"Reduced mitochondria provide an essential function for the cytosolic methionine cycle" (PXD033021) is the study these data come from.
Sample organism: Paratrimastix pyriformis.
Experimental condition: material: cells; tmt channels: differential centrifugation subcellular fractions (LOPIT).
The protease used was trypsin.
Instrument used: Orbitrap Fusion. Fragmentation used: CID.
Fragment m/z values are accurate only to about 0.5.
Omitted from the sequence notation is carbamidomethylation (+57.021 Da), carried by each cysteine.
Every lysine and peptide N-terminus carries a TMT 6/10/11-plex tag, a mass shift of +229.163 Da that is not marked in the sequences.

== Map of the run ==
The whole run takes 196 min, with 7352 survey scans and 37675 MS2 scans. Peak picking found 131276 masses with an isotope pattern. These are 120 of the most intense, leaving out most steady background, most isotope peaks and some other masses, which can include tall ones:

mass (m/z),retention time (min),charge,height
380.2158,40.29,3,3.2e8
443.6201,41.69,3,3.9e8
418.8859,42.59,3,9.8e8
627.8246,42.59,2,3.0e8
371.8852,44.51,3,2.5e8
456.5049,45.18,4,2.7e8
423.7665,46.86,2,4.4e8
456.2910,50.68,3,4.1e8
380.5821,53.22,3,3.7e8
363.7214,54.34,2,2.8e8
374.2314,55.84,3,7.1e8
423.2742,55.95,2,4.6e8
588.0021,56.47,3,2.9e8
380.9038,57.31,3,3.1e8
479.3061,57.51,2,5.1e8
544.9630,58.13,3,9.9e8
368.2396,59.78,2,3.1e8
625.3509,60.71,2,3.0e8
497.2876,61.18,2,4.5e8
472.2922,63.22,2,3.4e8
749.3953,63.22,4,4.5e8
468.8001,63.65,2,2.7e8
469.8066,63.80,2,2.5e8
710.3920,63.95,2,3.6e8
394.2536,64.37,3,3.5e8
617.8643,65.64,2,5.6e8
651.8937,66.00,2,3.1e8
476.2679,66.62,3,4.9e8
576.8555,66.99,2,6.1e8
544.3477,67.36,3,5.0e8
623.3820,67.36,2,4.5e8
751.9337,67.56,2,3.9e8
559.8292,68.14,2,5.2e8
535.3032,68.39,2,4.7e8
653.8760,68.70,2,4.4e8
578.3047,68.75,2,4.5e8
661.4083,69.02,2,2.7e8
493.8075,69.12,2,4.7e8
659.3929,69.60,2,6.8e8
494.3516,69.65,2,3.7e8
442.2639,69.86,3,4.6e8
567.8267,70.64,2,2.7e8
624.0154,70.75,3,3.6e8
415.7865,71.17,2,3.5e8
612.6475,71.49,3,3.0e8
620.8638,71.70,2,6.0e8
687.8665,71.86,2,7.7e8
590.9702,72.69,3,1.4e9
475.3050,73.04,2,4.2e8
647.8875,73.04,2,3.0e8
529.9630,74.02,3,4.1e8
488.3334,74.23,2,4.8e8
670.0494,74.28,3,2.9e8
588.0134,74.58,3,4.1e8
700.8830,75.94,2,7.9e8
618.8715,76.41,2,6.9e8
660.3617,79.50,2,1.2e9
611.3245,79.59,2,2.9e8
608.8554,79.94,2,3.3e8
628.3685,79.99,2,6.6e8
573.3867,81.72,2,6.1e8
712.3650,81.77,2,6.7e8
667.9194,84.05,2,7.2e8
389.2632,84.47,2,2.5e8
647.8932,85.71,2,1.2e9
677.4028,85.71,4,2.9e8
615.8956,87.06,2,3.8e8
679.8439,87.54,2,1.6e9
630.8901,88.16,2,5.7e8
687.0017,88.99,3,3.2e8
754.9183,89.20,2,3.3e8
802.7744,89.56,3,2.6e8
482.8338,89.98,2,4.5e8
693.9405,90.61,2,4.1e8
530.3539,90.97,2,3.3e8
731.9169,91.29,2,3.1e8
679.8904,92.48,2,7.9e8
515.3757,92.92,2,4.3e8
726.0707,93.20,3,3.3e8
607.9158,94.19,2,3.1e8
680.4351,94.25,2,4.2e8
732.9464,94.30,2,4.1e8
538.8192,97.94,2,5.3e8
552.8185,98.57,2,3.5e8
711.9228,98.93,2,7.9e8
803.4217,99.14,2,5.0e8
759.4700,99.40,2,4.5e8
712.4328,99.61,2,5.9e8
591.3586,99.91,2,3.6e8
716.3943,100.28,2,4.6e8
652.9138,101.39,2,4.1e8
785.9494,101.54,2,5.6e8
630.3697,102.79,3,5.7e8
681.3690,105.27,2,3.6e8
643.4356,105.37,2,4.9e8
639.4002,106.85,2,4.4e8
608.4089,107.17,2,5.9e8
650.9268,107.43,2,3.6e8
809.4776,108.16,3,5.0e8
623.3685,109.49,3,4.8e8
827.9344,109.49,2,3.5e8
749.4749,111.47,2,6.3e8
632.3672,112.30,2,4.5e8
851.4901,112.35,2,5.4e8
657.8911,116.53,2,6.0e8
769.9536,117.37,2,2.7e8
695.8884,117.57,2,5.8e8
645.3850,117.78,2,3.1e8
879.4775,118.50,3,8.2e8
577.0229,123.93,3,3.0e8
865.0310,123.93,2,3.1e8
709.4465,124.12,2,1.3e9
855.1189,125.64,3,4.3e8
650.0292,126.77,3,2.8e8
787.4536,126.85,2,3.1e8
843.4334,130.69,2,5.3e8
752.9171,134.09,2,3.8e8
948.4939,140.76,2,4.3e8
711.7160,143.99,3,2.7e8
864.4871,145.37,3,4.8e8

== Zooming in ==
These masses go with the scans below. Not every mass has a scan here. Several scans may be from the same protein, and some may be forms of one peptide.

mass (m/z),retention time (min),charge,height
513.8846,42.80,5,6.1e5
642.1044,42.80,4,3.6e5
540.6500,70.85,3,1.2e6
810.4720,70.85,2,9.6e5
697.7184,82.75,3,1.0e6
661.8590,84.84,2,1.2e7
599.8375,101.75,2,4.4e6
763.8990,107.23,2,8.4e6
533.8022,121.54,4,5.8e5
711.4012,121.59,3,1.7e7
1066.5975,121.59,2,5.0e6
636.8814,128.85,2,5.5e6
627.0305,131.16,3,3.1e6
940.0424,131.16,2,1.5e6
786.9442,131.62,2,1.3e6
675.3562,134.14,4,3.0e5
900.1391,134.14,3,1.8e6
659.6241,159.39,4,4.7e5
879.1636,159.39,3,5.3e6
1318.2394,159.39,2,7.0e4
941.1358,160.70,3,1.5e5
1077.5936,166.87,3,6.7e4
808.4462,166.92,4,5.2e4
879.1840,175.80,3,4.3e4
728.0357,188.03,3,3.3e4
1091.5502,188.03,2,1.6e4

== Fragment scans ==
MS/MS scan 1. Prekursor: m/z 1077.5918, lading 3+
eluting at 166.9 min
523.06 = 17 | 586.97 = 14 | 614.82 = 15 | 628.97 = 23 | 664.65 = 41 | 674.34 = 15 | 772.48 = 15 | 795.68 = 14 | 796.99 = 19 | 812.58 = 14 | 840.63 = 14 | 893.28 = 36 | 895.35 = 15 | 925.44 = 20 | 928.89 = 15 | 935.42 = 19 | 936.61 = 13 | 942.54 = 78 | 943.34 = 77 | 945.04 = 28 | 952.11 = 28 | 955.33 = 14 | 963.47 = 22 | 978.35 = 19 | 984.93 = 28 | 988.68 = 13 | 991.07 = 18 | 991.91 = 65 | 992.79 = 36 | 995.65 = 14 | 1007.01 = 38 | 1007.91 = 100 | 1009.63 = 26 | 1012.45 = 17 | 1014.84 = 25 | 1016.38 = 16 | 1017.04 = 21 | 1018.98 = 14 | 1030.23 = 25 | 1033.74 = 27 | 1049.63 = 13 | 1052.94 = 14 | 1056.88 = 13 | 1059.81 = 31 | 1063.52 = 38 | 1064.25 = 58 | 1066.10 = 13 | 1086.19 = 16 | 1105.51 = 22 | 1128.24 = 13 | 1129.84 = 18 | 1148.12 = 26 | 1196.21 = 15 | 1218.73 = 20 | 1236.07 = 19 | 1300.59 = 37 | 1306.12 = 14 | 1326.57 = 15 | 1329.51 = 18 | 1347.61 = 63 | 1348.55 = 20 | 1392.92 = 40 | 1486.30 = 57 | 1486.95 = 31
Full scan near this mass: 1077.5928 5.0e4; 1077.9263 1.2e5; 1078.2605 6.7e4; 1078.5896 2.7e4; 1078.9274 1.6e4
Fragment assignments: y10 (1105.51); y11 +L (1218.73); y12 +E (1347.61); b7^2 (628.97); b8^2 +A (664.65); b12^2 (893.28); b13^2 +V (942.54); b14^2 +E (1007.01); b15^2 +L (1063.52); b18^2 +QES (1236.07); b19^2 +E (1300.59); b21^2 +GQ (1392.92); b23^2 +SV (1486.30); b3-18 (795.68); y12+i (1348.55)
Candidate sequences:
  KLILQAMASQELVELQESEGQSVEL [fairly high]
Protein: AP complex subunit sigma (PAPYR_9224, A0ABQ9YMP2)

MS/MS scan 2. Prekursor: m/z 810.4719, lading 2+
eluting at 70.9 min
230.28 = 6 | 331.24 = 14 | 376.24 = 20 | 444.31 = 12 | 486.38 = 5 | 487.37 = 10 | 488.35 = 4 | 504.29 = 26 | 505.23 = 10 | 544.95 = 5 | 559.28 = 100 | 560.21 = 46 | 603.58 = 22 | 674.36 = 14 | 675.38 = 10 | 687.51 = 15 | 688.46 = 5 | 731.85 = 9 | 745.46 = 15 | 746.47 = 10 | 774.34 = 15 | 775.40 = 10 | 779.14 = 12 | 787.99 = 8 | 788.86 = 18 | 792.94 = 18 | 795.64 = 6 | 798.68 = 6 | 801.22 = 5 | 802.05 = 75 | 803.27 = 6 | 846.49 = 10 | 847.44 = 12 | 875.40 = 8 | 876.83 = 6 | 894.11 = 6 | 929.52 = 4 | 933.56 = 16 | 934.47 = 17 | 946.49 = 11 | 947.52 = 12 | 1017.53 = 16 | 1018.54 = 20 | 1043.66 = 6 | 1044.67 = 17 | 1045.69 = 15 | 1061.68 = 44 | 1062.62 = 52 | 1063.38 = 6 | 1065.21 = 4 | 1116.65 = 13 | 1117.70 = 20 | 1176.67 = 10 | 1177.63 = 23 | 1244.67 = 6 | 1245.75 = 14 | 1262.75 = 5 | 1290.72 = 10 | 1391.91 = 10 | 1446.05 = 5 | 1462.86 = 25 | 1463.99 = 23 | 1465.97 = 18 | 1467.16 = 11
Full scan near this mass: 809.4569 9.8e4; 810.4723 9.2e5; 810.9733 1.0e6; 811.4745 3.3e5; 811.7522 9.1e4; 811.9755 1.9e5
Fragment assignments: y1 +K (376.24); y2 +Q (504.29); y3 +V (603.58); y4 +A (674.36); y5 +A (745.46); y6 +T (846.49); y7 +S (933.56); y8 +Q (1061.68); y9 +D (1176.67); b1 +T (331.24); b2 +L (444.31); b3 +D (559.28); b4 +Q (687.51); b5 +S (774.34); b6 +T (875.40); b7 +A (946.49); b8 +A (1017.53); b9 +V (1116.65); b10 +Q (1244.67); y2-18 (486.38); y2-17 (487.37); y8-18 (1043.66); b7-17 (929.52); a6 (847.44); y2-17+i (488.35); y2+i (505.23); b3+i (560.21); b4+i (688.46)
Candidate sequences:
  TLDQSTAAVQK [high]
Protein: Uncharacterized protein (PAPYR_3698, A0ABQ8UQI1)

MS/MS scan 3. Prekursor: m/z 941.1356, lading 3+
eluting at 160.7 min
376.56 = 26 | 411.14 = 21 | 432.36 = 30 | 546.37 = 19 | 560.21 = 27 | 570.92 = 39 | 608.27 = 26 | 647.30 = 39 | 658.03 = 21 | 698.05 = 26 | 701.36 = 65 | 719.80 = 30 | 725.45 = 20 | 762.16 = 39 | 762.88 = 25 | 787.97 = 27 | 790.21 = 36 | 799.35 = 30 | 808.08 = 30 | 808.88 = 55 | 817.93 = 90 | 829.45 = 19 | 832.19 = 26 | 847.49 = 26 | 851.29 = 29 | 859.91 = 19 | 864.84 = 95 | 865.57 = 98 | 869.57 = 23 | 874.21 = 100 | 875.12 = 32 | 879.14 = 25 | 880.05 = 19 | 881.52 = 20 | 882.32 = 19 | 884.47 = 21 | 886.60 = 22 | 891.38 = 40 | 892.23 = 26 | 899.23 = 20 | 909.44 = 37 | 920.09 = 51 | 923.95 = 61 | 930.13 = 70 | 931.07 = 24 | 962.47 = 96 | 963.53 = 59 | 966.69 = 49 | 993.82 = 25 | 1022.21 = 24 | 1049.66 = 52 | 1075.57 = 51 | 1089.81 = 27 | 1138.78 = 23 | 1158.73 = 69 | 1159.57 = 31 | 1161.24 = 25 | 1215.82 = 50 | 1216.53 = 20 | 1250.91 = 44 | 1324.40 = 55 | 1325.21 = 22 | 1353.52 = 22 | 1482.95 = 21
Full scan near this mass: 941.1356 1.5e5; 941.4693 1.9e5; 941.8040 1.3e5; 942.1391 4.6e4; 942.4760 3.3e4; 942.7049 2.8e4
Fragment assignments: y3 +QER (432.36); y4 +Q (560.21); y5 +S (647.30); y6 +D (762.16); y7 +E (891.38); y8 +A (962.47); y9 +L (1075.57); b6 (829.45); b9 +DTL (1158.73); b10 +G (1215.82); b11^2 +W (701.36); b14^2 +MTL (874.21); b22^2 (1324.40); b21-18^2 (1250.91); y7+i (892.23); y8+i (963.53); b9+i (1159.57)
Candidate sequences:
  VGENTVDTLGWMTLLAEDSQQER [fairly high]
Protein: Uncharacterized protein (PAPYR_6889, A0ABQ8UEF5)

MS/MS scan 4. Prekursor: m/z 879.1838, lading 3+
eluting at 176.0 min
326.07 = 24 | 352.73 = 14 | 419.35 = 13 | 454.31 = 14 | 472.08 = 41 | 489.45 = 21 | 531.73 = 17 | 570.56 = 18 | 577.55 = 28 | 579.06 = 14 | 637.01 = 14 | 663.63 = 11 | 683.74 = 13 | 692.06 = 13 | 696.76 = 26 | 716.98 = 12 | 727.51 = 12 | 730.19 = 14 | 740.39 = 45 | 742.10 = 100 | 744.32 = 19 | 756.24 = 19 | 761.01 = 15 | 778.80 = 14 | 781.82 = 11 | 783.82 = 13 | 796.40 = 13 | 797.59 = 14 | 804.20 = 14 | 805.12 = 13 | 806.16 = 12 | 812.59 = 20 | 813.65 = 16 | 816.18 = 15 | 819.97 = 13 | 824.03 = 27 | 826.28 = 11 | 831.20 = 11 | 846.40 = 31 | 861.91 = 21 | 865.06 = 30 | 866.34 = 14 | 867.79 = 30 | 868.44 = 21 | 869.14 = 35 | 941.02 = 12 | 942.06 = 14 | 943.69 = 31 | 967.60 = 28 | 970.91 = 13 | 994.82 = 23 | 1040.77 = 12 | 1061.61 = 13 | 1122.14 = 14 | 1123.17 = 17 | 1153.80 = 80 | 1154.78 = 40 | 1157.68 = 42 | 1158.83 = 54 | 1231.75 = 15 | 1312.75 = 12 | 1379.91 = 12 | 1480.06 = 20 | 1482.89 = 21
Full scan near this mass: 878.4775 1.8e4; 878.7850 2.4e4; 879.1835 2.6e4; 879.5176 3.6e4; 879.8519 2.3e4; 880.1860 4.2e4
Fragment assignments: y6 (943.69); y8 +PL (1153.80); y8^2 (577.55); y11^2 +PEV (740.39); y13^2 +SY (865.06); b9 (1157.68); b12 +PEV (1482.89); b12^2 (742.10); y12-18^2 (812.59); y8+i (1154.78)
Candidate sequences:
  IPPMPAASYPEVPLPPLIFK [fairly high]
Protein: F-box domain-containing protein (PAPYR_4700, A0ABQ8UPY0)

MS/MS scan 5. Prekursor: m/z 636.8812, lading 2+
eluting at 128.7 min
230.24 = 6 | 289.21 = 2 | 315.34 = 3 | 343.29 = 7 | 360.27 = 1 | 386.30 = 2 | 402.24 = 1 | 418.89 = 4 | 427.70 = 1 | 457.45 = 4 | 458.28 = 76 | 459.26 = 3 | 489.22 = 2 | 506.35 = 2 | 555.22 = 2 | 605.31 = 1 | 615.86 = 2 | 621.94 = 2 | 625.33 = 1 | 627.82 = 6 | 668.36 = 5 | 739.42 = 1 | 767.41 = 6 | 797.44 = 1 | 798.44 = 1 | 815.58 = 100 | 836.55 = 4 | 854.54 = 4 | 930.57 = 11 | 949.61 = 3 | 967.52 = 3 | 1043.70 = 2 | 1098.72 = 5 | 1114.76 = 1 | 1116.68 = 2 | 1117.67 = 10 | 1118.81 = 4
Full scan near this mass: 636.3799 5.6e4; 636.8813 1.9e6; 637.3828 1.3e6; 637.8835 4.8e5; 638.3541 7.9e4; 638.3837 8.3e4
Fragment assignments: y7 (815.58); y8 +D (930.57); b1 +I (343.29); b2 +D (458.28); b4 +PL (668.36); b5 +V (767.41); b6 +S (854.54); b7 +L (967.52); b8 +M (1098.72); y4-17 (489.22); b6-18 (836.55); b7-18 (949.61); a1 (315.34); parent-18^2 (627.82); b2+i (459.26)
Candidate sequences:
  IDPLVSLMR [high]
Protein: 26S proteasome regulatory subunit 8 (PAPYR_6865, A0ABQ8UED2)

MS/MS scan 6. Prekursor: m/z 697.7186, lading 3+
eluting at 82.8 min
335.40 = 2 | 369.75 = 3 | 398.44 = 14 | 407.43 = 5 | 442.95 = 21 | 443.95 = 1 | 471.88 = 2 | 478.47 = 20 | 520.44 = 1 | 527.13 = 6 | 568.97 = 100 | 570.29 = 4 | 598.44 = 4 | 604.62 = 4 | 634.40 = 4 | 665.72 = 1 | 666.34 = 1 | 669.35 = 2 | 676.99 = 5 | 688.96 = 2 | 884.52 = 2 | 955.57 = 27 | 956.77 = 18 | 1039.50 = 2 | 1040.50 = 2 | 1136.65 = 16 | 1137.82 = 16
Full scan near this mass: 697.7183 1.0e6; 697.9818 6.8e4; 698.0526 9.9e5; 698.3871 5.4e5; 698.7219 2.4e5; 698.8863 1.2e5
Fragment assignments: no assignments
Candidate sequences: not identified

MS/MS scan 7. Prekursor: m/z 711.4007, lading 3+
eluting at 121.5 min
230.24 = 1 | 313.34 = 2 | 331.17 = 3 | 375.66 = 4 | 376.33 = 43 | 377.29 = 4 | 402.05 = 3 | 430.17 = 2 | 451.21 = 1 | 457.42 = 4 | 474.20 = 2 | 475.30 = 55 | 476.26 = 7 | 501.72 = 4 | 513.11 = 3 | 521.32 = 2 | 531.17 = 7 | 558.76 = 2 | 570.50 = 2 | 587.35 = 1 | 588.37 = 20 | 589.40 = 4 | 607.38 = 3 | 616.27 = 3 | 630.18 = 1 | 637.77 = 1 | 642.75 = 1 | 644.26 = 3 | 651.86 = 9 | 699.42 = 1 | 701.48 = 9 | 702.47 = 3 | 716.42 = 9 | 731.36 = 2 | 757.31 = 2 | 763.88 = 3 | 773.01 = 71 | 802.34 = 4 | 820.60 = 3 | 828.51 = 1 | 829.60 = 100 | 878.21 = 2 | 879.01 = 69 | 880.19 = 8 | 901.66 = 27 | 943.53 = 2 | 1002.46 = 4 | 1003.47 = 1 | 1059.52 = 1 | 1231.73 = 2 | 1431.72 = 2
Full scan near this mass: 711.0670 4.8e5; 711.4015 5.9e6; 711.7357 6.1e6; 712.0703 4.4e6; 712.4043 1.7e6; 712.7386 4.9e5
Fragment assignments: y1 +K (376.33); y2 +V (475.30); y3 +L (588.37); y4 +L (701.48); y6 +AE (901.66); y10 (1231.73); b5 (731.36); b6 +A (802.34); b8 +VT (1002.46); b8^2 (501.72); b9 +G (1059.52); b12^2 +GDA (651.86); b13 +E (1431.72); b13^2 (716.42); b14^2 +L (773.01); b15^2 +L (829.60); b16^2 +V (879.01); y2-18 (457.42); y3-18 (570.50); b14-18^2 (763.88); b15-18^2 (820.60); y1+i (377.29); y2+i (476.26); y3+i (589.40); y4+i (702.47); b8+i (1003.47)
Candidate sequences:
  GSLDEAVTGGDAELLVK [high]
Protein: Phospholipid transfer protein (PAPYR_11687, A0ABQ8U8S9)

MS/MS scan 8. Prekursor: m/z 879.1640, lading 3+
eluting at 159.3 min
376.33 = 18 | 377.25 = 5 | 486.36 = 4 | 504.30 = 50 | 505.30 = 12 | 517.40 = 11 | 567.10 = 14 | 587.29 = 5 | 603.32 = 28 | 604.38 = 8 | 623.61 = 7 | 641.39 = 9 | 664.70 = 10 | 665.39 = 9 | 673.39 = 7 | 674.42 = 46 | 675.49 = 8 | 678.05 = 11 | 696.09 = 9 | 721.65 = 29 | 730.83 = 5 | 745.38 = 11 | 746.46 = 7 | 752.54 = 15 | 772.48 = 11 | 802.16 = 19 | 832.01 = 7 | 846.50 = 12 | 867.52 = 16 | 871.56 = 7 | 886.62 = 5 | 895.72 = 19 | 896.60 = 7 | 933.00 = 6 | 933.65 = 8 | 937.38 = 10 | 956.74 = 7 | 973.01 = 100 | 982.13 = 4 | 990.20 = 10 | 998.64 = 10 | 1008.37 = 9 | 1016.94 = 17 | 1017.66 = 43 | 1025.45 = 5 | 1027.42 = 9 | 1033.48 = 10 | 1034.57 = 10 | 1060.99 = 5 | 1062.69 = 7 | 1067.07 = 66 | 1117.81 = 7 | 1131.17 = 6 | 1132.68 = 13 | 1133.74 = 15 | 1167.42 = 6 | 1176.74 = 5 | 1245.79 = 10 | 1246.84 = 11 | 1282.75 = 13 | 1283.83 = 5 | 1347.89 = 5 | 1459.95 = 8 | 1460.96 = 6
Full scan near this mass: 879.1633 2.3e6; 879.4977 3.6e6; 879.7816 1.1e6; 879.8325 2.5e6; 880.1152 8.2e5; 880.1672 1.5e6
Compared with scan 2, the neutral mass is about 1015.54 Da heavier. Shared peaks include scan 2's y1, y2, y3, y4, y5, y6, y7 and y9. Shifted by that mass: scan 2's b2 to 1459.95 (b11 here).
Fragment assignments: y1 +K (376.33); y2 +Q (504.30); y3 +V (603.32); y4 +A (674.42); y5 +A (745.38); y6 +T (846.50); y7 +S (933.65); y9 +DQ (1176.74); y11^2 +TL (696.09); y12^2 +L (752.54); y13^2 +V (802.16); b7 (1033.48); b7^2 (517.40); b8 +V (1132.68); b9 +L (1245.79); b11 +TL (1459.95); b14^2 +DQS (895.72); b17^2 +TAA (1016.94); b18^2 +V (1067.07); y2-18 (486.36); b11-18^2 (721.65); b14-18^2 (886.62); b16-18^2 (973.01); y1+i (377.25); y2+i (505.30); y3+i (604.38); y4+i (675.49); b11+i (1460.96)
Candidate sequences:
  INDAINYVLTLDQSTAAVQK [high]
Protein: Uncharacterized protein (PAPYR_3698, A0ABQ8UQI1)

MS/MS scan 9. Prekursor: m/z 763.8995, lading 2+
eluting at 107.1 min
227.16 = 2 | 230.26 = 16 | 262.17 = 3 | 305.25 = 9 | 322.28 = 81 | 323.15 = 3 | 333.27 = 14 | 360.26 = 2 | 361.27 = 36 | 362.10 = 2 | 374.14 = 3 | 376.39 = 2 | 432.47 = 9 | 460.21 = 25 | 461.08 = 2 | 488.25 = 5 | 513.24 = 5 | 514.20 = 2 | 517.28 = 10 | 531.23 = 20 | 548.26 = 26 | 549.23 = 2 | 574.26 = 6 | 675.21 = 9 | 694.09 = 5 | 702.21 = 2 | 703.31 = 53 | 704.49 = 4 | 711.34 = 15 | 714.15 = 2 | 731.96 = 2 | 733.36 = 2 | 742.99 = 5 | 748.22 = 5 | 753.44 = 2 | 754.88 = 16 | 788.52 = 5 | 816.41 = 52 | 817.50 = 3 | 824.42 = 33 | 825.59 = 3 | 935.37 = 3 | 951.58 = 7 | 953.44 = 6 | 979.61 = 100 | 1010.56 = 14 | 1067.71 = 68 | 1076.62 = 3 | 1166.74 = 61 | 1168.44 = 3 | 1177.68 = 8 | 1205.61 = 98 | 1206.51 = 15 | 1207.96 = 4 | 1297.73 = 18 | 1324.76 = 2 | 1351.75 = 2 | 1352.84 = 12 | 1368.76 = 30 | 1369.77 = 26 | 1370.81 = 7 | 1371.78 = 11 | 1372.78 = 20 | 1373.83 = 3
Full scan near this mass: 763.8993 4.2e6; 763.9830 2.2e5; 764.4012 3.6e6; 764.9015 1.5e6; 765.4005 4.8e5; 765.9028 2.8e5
Fragment assignments: y2 +FR (322.28); y4 +PE (548.26); y5 +Y (711.34); y6 +I (824.42); y7 +E (953.44); y8 +G (1010.56); y9 +G (1067.71); y10 +V (1166.74); b1 +M (361.27); b2 +V (460.21); b3 +G (517.28); b4 +G (574.26); b5 +E (703.31); b6 +I (816.41); b7 +Y (979.61); b8 +P (1076.62); b9 +E (1205.61); b10 +F (1352.84); y2-17 (305.25); y4-17 (531.23); y7-18 (935.37); a1 (333.27); a2 (432.47); a6 (788.52); a7 (951.58); a9 (1177.68); a10 (1324.76); parent-18^2 (754.88); b1+i (362.10); b2+i (461.08); y4+i (549.23); b5+i (704.49); b6+i (817.50); y6+i (825.59); b9+i (1206.51)
Candidate sequences:
  MVGGEIYPEFR [high]
Protein: Uncharacterized protein (PAPYR_10625, A0ABQ8UBA2)

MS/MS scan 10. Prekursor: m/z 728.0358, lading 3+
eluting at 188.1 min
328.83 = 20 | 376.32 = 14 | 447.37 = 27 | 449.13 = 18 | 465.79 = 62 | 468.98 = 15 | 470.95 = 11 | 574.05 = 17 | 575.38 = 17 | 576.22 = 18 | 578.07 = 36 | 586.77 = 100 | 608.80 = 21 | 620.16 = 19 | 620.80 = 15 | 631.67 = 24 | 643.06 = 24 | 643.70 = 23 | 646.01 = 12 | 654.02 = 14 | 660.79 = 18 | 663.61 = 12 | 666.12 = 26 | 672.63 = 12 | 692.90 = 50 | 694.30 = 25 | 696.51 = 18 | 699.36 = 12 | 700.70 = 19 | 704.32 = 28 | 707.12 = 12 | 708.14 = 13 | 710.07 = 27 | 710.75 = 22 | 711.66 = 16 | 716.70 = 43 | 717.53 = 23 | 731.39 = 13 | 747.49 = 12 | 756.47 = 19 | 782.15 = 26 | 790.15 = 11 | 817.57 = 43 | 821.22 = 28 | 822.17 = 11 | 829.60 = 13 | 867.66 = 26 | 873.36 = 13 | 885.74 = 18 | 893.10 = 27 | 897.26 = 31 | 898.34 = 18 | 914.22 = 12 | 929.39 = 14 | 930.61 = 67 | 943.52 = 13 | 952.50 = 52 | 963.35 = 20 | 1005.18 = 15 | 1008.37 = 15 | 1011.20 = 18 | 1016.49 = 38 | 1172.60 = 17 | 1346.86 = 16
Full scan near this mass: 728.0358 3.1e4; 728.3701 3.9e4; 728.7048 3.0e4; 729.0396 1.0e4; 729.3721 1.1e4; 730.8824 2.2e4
Fragment assignments: y4 (449.13); y5 +E (578.07); y7 +GF (782.15); y8 +D (897.26); b3 +TML (575.38); b4 +E (704.32); b5 +L (817.57); b6 +L (930.61); b6^2 (465.79); b8 +NQ (1172.60); b8^2 (586.77); b9^2 +L (643.70); b10^2 +D (700.70); b13^2 +GFE (867.66); y6-17 (708.14); b15-18^2 (952.50); b16-18^2 or a7 (1016.49); y8+i (898.34)
Candidate sequences:
  TMLELLNQLDGFESTQN [high]
Protein: 26S proteasome regulatory subunit 8 (PAPYR_6865, A0ABQ8UED2)

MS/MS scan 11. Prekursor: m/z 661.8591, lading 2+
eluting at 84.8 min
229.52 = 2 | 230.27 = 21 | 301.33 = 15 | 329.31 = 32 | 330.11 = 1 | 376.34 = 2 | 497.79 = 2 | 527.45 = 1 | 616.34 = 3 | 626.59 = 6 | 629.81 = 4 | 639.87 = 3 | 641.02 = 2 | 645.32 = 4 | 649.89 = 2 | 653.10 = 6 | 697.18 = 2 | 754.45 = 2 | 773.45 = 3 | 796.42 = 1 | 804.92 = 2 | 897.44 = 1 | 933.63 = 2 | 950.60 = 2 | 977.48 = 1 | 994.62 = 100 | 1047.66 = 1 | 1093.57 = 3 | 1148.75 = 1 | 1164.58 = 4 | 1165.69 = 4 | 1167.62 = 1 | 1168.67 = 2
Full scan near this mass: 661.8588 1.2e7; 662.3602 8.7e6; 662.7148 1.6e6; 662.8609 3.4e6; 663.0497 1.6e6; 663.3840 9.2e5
Fragment assignments: y8 (994.62); b1 +V (329.31); b3 +PT (527.45); b4 +V (626.59); b5 +F (773.45); b6 +C (933.63); b7 +N (1047.66); b8 +T (1148.75); a1 (301.33); parent-18^2 (653.10)
Candidate sequences:
  VPTVFCNTR [high]
Protein: AB-hydrolase YheT (PAPYR_4699, A0ABQ8UM90)

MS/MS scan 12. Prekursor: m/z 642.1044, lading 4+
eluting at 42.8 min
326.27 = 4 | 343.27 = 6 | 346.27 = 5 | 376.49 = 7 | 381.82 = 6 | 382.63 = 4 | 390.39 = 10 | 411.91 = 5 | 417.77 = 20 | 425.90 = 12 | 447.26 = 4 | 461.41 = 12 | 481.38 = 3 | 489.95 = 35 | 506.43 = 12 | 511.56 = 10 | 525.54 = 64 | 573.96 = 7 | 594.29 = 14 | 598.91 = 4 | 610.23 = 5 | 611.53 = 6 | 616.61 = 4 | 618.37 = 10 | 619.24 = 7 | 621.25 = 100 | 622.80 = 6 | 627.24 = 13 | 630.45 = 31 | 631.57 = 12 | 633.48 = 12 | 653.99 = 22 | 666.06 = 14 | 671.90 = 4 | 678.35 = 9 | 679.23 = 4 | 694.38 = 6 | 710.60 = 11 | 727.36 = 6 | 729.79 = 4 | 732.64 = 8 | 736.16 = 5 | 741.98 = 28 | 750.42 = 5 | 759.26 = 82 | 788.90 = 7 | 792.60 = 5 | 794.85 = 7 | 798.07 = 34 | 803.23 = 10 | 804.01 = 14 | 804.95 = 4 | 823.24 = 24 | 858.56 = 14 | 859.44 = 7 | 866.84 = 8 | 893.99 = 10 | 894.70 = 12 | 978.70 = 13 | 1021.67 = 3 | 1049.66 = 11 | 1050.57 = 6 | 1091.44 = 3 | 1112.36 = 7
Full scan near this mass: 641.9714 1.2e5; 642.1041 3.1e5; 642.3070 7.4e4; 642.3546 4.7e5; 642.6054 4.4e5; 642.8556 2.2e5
Fragment assignments: y3 +PAR (343.27); y6 +PTH (678.35); y7^2 +R (417.77); y12^2 (618.37); y13^2 +A (653.99); y14^2 +L (710.60); y15^2 +P (759.26); y15^3 (506.43); y17^2 +GA (823.24); y18^2 +A (858.56); y19^2 +A (893.99); b3 +RPQ (611.53); b5^2 +PA (390.39); b6^2 +A (425.90); b7^2 +A (461.41); b8^2 +G (489.95); b9 +A (1049.66); b9^2 (525.54); b10^2 +P (573.96); b12^2 +LA (666.06); b13^2 +G (694.38); b17^2 (866.84); b21^2 (1112.36); b21^3 (741.98); b23^3 +PA (798.07); y3-17 (326.27); b3-17 (594.29); b11^2 or b18^3 (630.45); y6+i (679.23)
Candidate sequences:
  RPQPAAAGAPLAGAGSERPTHPAR [high]
Protein: Uncharacterized protein (PAPYR_3431, A0ABQ8UPL8)

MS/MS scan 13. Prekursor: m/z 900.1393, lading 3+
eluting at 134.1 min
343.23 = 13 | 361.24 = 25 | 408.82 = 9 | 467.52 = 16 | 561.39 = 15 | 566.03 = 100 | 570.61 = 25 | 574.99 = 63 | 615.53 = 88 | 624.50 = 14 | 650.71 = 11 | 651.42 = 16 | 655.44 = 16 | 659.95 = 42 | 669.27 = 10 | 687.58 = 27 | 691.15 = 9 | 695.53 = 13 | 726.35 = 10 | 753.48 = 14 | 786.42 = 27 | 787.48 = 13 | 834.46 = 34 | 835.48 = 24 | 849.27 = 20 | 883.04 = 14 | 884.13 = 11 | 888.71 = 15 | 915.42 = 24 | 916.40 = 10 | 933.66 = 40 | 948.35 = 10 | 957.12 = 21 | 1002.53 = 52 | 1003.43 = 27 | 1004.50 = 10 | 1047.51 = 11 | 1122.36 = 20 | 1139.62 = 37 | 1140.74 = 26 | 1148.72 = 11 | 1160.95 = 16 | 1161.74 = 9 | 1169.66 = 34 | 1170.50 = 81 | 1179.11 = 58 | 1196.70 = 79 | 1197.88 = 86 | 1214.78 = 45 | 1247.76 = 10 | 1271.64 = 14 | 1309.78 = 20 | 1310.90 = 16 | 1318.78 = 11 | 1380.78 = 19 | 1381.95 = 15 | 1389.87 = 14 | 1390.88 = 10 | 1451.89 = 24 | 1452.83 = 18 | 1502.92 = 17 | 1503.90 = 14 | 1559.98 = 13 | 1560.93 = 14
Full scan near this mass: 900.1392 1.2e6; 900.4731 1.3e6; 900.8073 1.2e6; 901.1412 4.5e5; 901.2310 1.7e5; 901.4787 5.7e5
Fragment assignments: y3 +APR (343.23); y7 (786.42); y8 +E (915.42); y9 +S (1002.53); y10 +H (1139.62); y10^2 (570.61); y11 +G (1196.70); y12 +I (1309.78); y12^2 (655.44); y13 +A (1380.78); y13^2 (691.15); y14 +A (1451.89); y14^2 (726.35); y23^2 (1169.66); b1 +M (361.24); b5 (687.58); b6 +F (834.46); b8 +VN (1047.51); b9 +T (1148.72); b9^2 (574.99); b10 +V (1247.76); b11 +A (1318.78); b11^2 (659.95); b12 +A (1389.87); b12^2 (695.53); b13 +I (1502.92); b14 +G (1559.98); b15^2 +H (849.27); b17^2 +SE (957.12); b20^2 +GCL (1122.36); y7+i (787.48); y8+i (916.40); y9+i (1003.43); y10+i (1140.74); y12+i (1310.90); y13+i (1381.95); b12+i (1390.88); y14+i (1452.83); b13+i (1503.90); b14+i (1560.93)
Candidate sequences:
  MPAGTFVNTVAAIGHSEGCLLAPR [high]
Protein: Uncharacterized protein (PAPYR_3698, A0ABQ8UQI1)

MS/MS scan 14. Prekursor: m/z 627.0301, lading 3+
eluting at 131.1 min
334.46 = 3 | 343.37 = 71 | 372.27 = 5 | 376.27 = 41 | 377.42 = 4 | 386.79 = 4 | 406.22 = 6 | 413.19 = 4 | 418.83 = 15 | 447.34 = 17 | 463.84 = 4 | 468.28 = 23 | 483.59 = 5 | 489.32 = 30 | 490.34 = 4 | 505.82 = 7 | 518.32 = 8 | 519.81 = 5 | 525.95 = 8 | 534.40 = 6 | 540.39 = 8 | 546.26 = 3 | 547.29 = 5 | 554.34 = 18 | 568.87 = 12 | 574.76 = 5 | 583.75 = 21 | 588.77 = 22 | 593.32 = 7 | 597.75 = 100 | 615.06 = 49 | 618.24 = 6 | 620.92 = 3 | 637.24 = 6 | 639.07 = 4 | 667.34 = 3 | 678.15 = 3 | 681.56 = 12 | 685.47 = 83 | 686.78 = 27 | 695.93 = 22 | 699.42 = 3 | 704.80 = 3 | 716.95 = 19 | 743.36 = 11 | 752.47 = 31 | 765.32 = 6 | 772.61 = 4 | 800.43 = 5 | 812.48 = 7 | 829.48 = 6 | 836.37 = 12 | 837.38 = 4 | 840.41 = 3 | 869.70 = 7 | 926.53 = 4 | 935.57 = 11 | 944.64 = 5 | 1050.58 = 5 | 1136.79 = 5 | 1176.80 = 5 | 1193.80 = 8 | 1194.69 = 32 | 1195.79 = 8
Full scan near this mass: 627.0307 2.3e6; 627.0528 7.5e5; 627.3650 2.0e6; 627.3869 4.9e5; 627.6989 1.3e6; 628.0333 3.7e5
Fragment assignments: y1 +K (376.27); y2 +L (489.32); y4 +PV (685.47); y4^2 (343.37); y5 +S (772.61); y5^2 (386.79); y6 +G (829.48); y7 +D (944.64); b3 +GFI (547.29); b5 +SM (765.32); b6 +A (836.37); b6^2 (418.83); b7 +V (935.57); b7^2 (468.28); b8 +D (1050.58); b8^2 (525.95); b9^2 +G (554.34); b10 +S (1194.69); b10^2 (597.75); b12^2 +PV (695.93); b13^2 +L (752.47); y6-17 (812.48); b10-18^2 (588.77); b12-18^2 (686.78); b13-18^2 (743.36); a2 (406.22); y1+i (377.42); y2+i (490.34); b6+i (837.38); b10+i (1195.79)
Candidate sequences:
  GFISMAVDGSPVLK [high]
Protein: Uncharacterized protein (PAPYR_10625, A0ABQ8UBA2)

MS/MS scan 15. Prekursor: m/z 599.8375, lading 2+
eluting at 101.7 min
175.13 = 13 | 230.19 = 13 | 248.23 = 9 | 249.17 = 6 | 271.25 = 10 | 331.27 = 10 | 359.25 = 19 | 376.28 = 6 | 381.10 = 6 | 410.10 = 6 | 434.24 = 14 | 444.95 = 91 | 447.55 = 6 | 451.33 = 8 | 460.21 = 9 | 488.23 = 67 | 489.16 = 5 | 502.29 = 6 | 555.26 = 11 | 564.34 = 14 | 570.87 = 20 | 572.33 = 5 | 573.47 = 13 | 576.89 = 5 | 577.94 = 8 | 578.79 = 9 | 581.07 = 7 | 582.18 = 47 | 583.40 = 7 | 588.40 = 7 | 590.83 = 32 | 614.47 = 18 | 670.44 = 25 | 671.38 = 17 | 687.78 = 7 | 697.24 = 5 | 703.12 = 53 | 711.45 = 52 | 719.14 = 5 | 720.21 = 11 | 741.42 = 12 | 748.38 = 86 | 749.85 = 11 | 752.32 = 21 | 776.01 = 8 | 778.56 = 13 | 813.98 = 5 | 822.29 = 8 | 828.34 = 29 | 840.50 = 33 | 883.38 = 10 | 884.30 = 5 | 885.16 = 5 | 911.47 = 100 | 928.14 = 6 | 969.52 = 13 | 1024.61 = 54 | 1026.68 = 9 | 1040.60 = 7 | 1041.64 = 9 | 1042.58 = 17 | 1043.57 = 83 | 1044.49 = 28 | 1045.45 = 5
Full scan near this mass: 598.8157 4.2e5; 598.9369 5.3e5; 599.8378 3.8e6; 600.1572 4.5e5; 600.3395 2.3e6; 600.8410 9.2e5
Fragment assignments: y1 +R (175.13); y3 +YL (451.33); y5 +IF (711.45); y6 +E (840.50); b1 +E (359.25); b2 +E (488.23); b4 +IF (748.38); b5 +Y (911.47); b6 +L (1024.61); y2-17 (271.25); y3-17 (434.24); a1 (331.27); a2 (460.21); a3 (573.47); parent-18^2 (590.83); b2+i (489.16)
Candidate sequences:
  EEIFYLR [fairly high]
Protein: 26S proteasome regulatory subunit 8 (PAPYR_6865, A0ABQ8UED2)

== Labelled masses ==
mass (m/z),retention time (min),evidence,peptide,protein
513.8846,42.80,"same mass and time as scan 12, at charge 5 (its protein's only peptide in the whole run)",RPQPAAAGAPLAGAGSERPTHPAR,Uncharacterized protein (A0ABQ8UPL8) (rests on one peptide)
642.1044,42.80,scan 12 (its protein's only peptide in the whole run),RPQPAAAGAPLAGAGSERPTHPAR,Uncharacterized protein (A0ABQ8UPL8) (rests on one peptide)
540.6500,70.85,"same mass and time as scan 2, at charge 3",TLDQSTAAVQK,Uncharacterized protein (A0ABQ8UQI1)
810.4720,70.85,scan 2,TLDQSTAAVQK,Uncharacterized protein (A0ABQ8UQI1)
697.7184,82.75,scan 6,unknown,-
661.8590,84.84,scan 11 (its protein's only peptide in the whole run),VPTVFCNTR,AB-hydrolase YheT (A0ABQ8UM90) (rests on one peptide)
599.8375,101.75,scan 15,EEIFYLR,26S proteasome regulatory subunit 8 (A0ABQ8UED2)
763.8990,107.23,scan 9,MVGGEIYPEFR,Uncharacterized protein (A0ABQ8UBA2)
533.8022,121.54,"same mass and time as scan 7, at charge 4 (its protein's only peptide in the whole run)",GSLDEAVTGGDAELLVK,Phospholipid transfer protein (A0ABQ8U8S9) (rests on one peptide)
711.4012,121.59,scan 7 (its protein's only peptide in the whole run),GSLDEAVTGGDAELLVK,Phospholipid transfer protein (A0ABQ8U8S9) (rests on one peptide)
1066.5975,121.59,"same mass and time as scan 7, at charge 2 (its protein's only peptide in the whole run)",GSLDEAVTGGDAELLVK,Phospholipid transfer protein (A0ABQ8U8S9) (rests on one peptide)
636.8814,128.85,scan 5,IDPLVSLMR,26S proteasome regulatory subunit 8 (A0ABQ8UED2)
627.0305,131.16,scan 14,GFISMAVDGSPVLK,Uncharacterized protein (A0ABQ8UBA2)
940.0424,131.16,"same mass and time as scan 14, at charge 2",GFISMAVDGSPVLK,Uncharacterized protein (A0ABQ8UBA2)
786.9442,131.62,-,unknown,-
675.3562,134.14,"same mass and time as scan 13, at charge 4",MPAGTFVNTVAAIGHSEGCLLAPR,Uncharacterized protein (A0ABQ8UQI1)
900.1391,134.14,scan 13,MPAGTFVNTVAAIGHSEGCLLAPR,Uncharacterized protein (A0ABQ8UQI1)
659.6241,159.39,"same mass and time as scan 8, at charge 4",INDAINYVLTLDQSTAAVQK,Uncharacterized protein (A0ABQ8UQI1)
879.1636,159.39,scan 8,INDAINYVLTLDQSTAAVQK,Uncharacterized protein (A0ABQ8UQI1)
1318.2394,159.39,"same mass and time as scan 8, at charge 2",INDAINYVLTLDQSTAAVQK,Uncharacterized protein (A0ABQ8UQI1)
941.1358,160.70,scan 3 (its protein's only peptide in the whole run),VGENTVDTLGWMTLLAEDSQQER,Uncharacterized protein (A0ABQ8UEF5) (rests on one peptide)
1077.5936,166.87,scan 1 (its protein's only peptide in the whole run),KLILQAMASQELVELQESEGQSVEL,AP complex subunit sigma (A0ABQ9YMP2) (rests on one peptide)
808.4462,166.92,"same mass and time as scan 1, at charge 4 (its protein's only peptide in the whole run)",KLILQAMASQELVELQESEGQSVEL,AP complex subunit sigma (A0ABQ9YMP2) (rests on one peptide)
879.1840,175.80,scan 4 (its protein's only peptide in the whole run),IPPMPAASYPEVPLPPLIFK,F-box domain-containing protein (A0ABQ8UPY0) (rests on one peptide)
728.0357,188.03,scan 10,TMLELLNQLDGFESTQN,26S proteasome regulatory subunit 8 (A0ABQ8UED2)
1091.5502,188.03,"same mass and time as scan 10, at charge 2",TMLELLNQLDGFESTQN,26S proteasome regulatory subunit 8 (A0ABQ8UED2)

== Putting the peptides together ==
- Scans 2, 8 and 13: 3 peptides of Uncharacterized protein (PAPYR_3698, A0ABQ8UQI1). These scans cover residues 150-173 and 209-228 of its 430 residues.
- Scans 5, 10 and 15: 3 peptides of 26S proteasome regulatory subunit 8 (PAPYR_6865, A0ABQ8UED2). These scans cover residues 42-48, 112-120 and 253-269 of its 387 residues.
- Scans 9 and 14: 2 peptides of Uncharacterized protein (PAPYR_10625, A0ABQ8UBA2). These scans cover residues 802-812 and 822-835 of its 919 residues.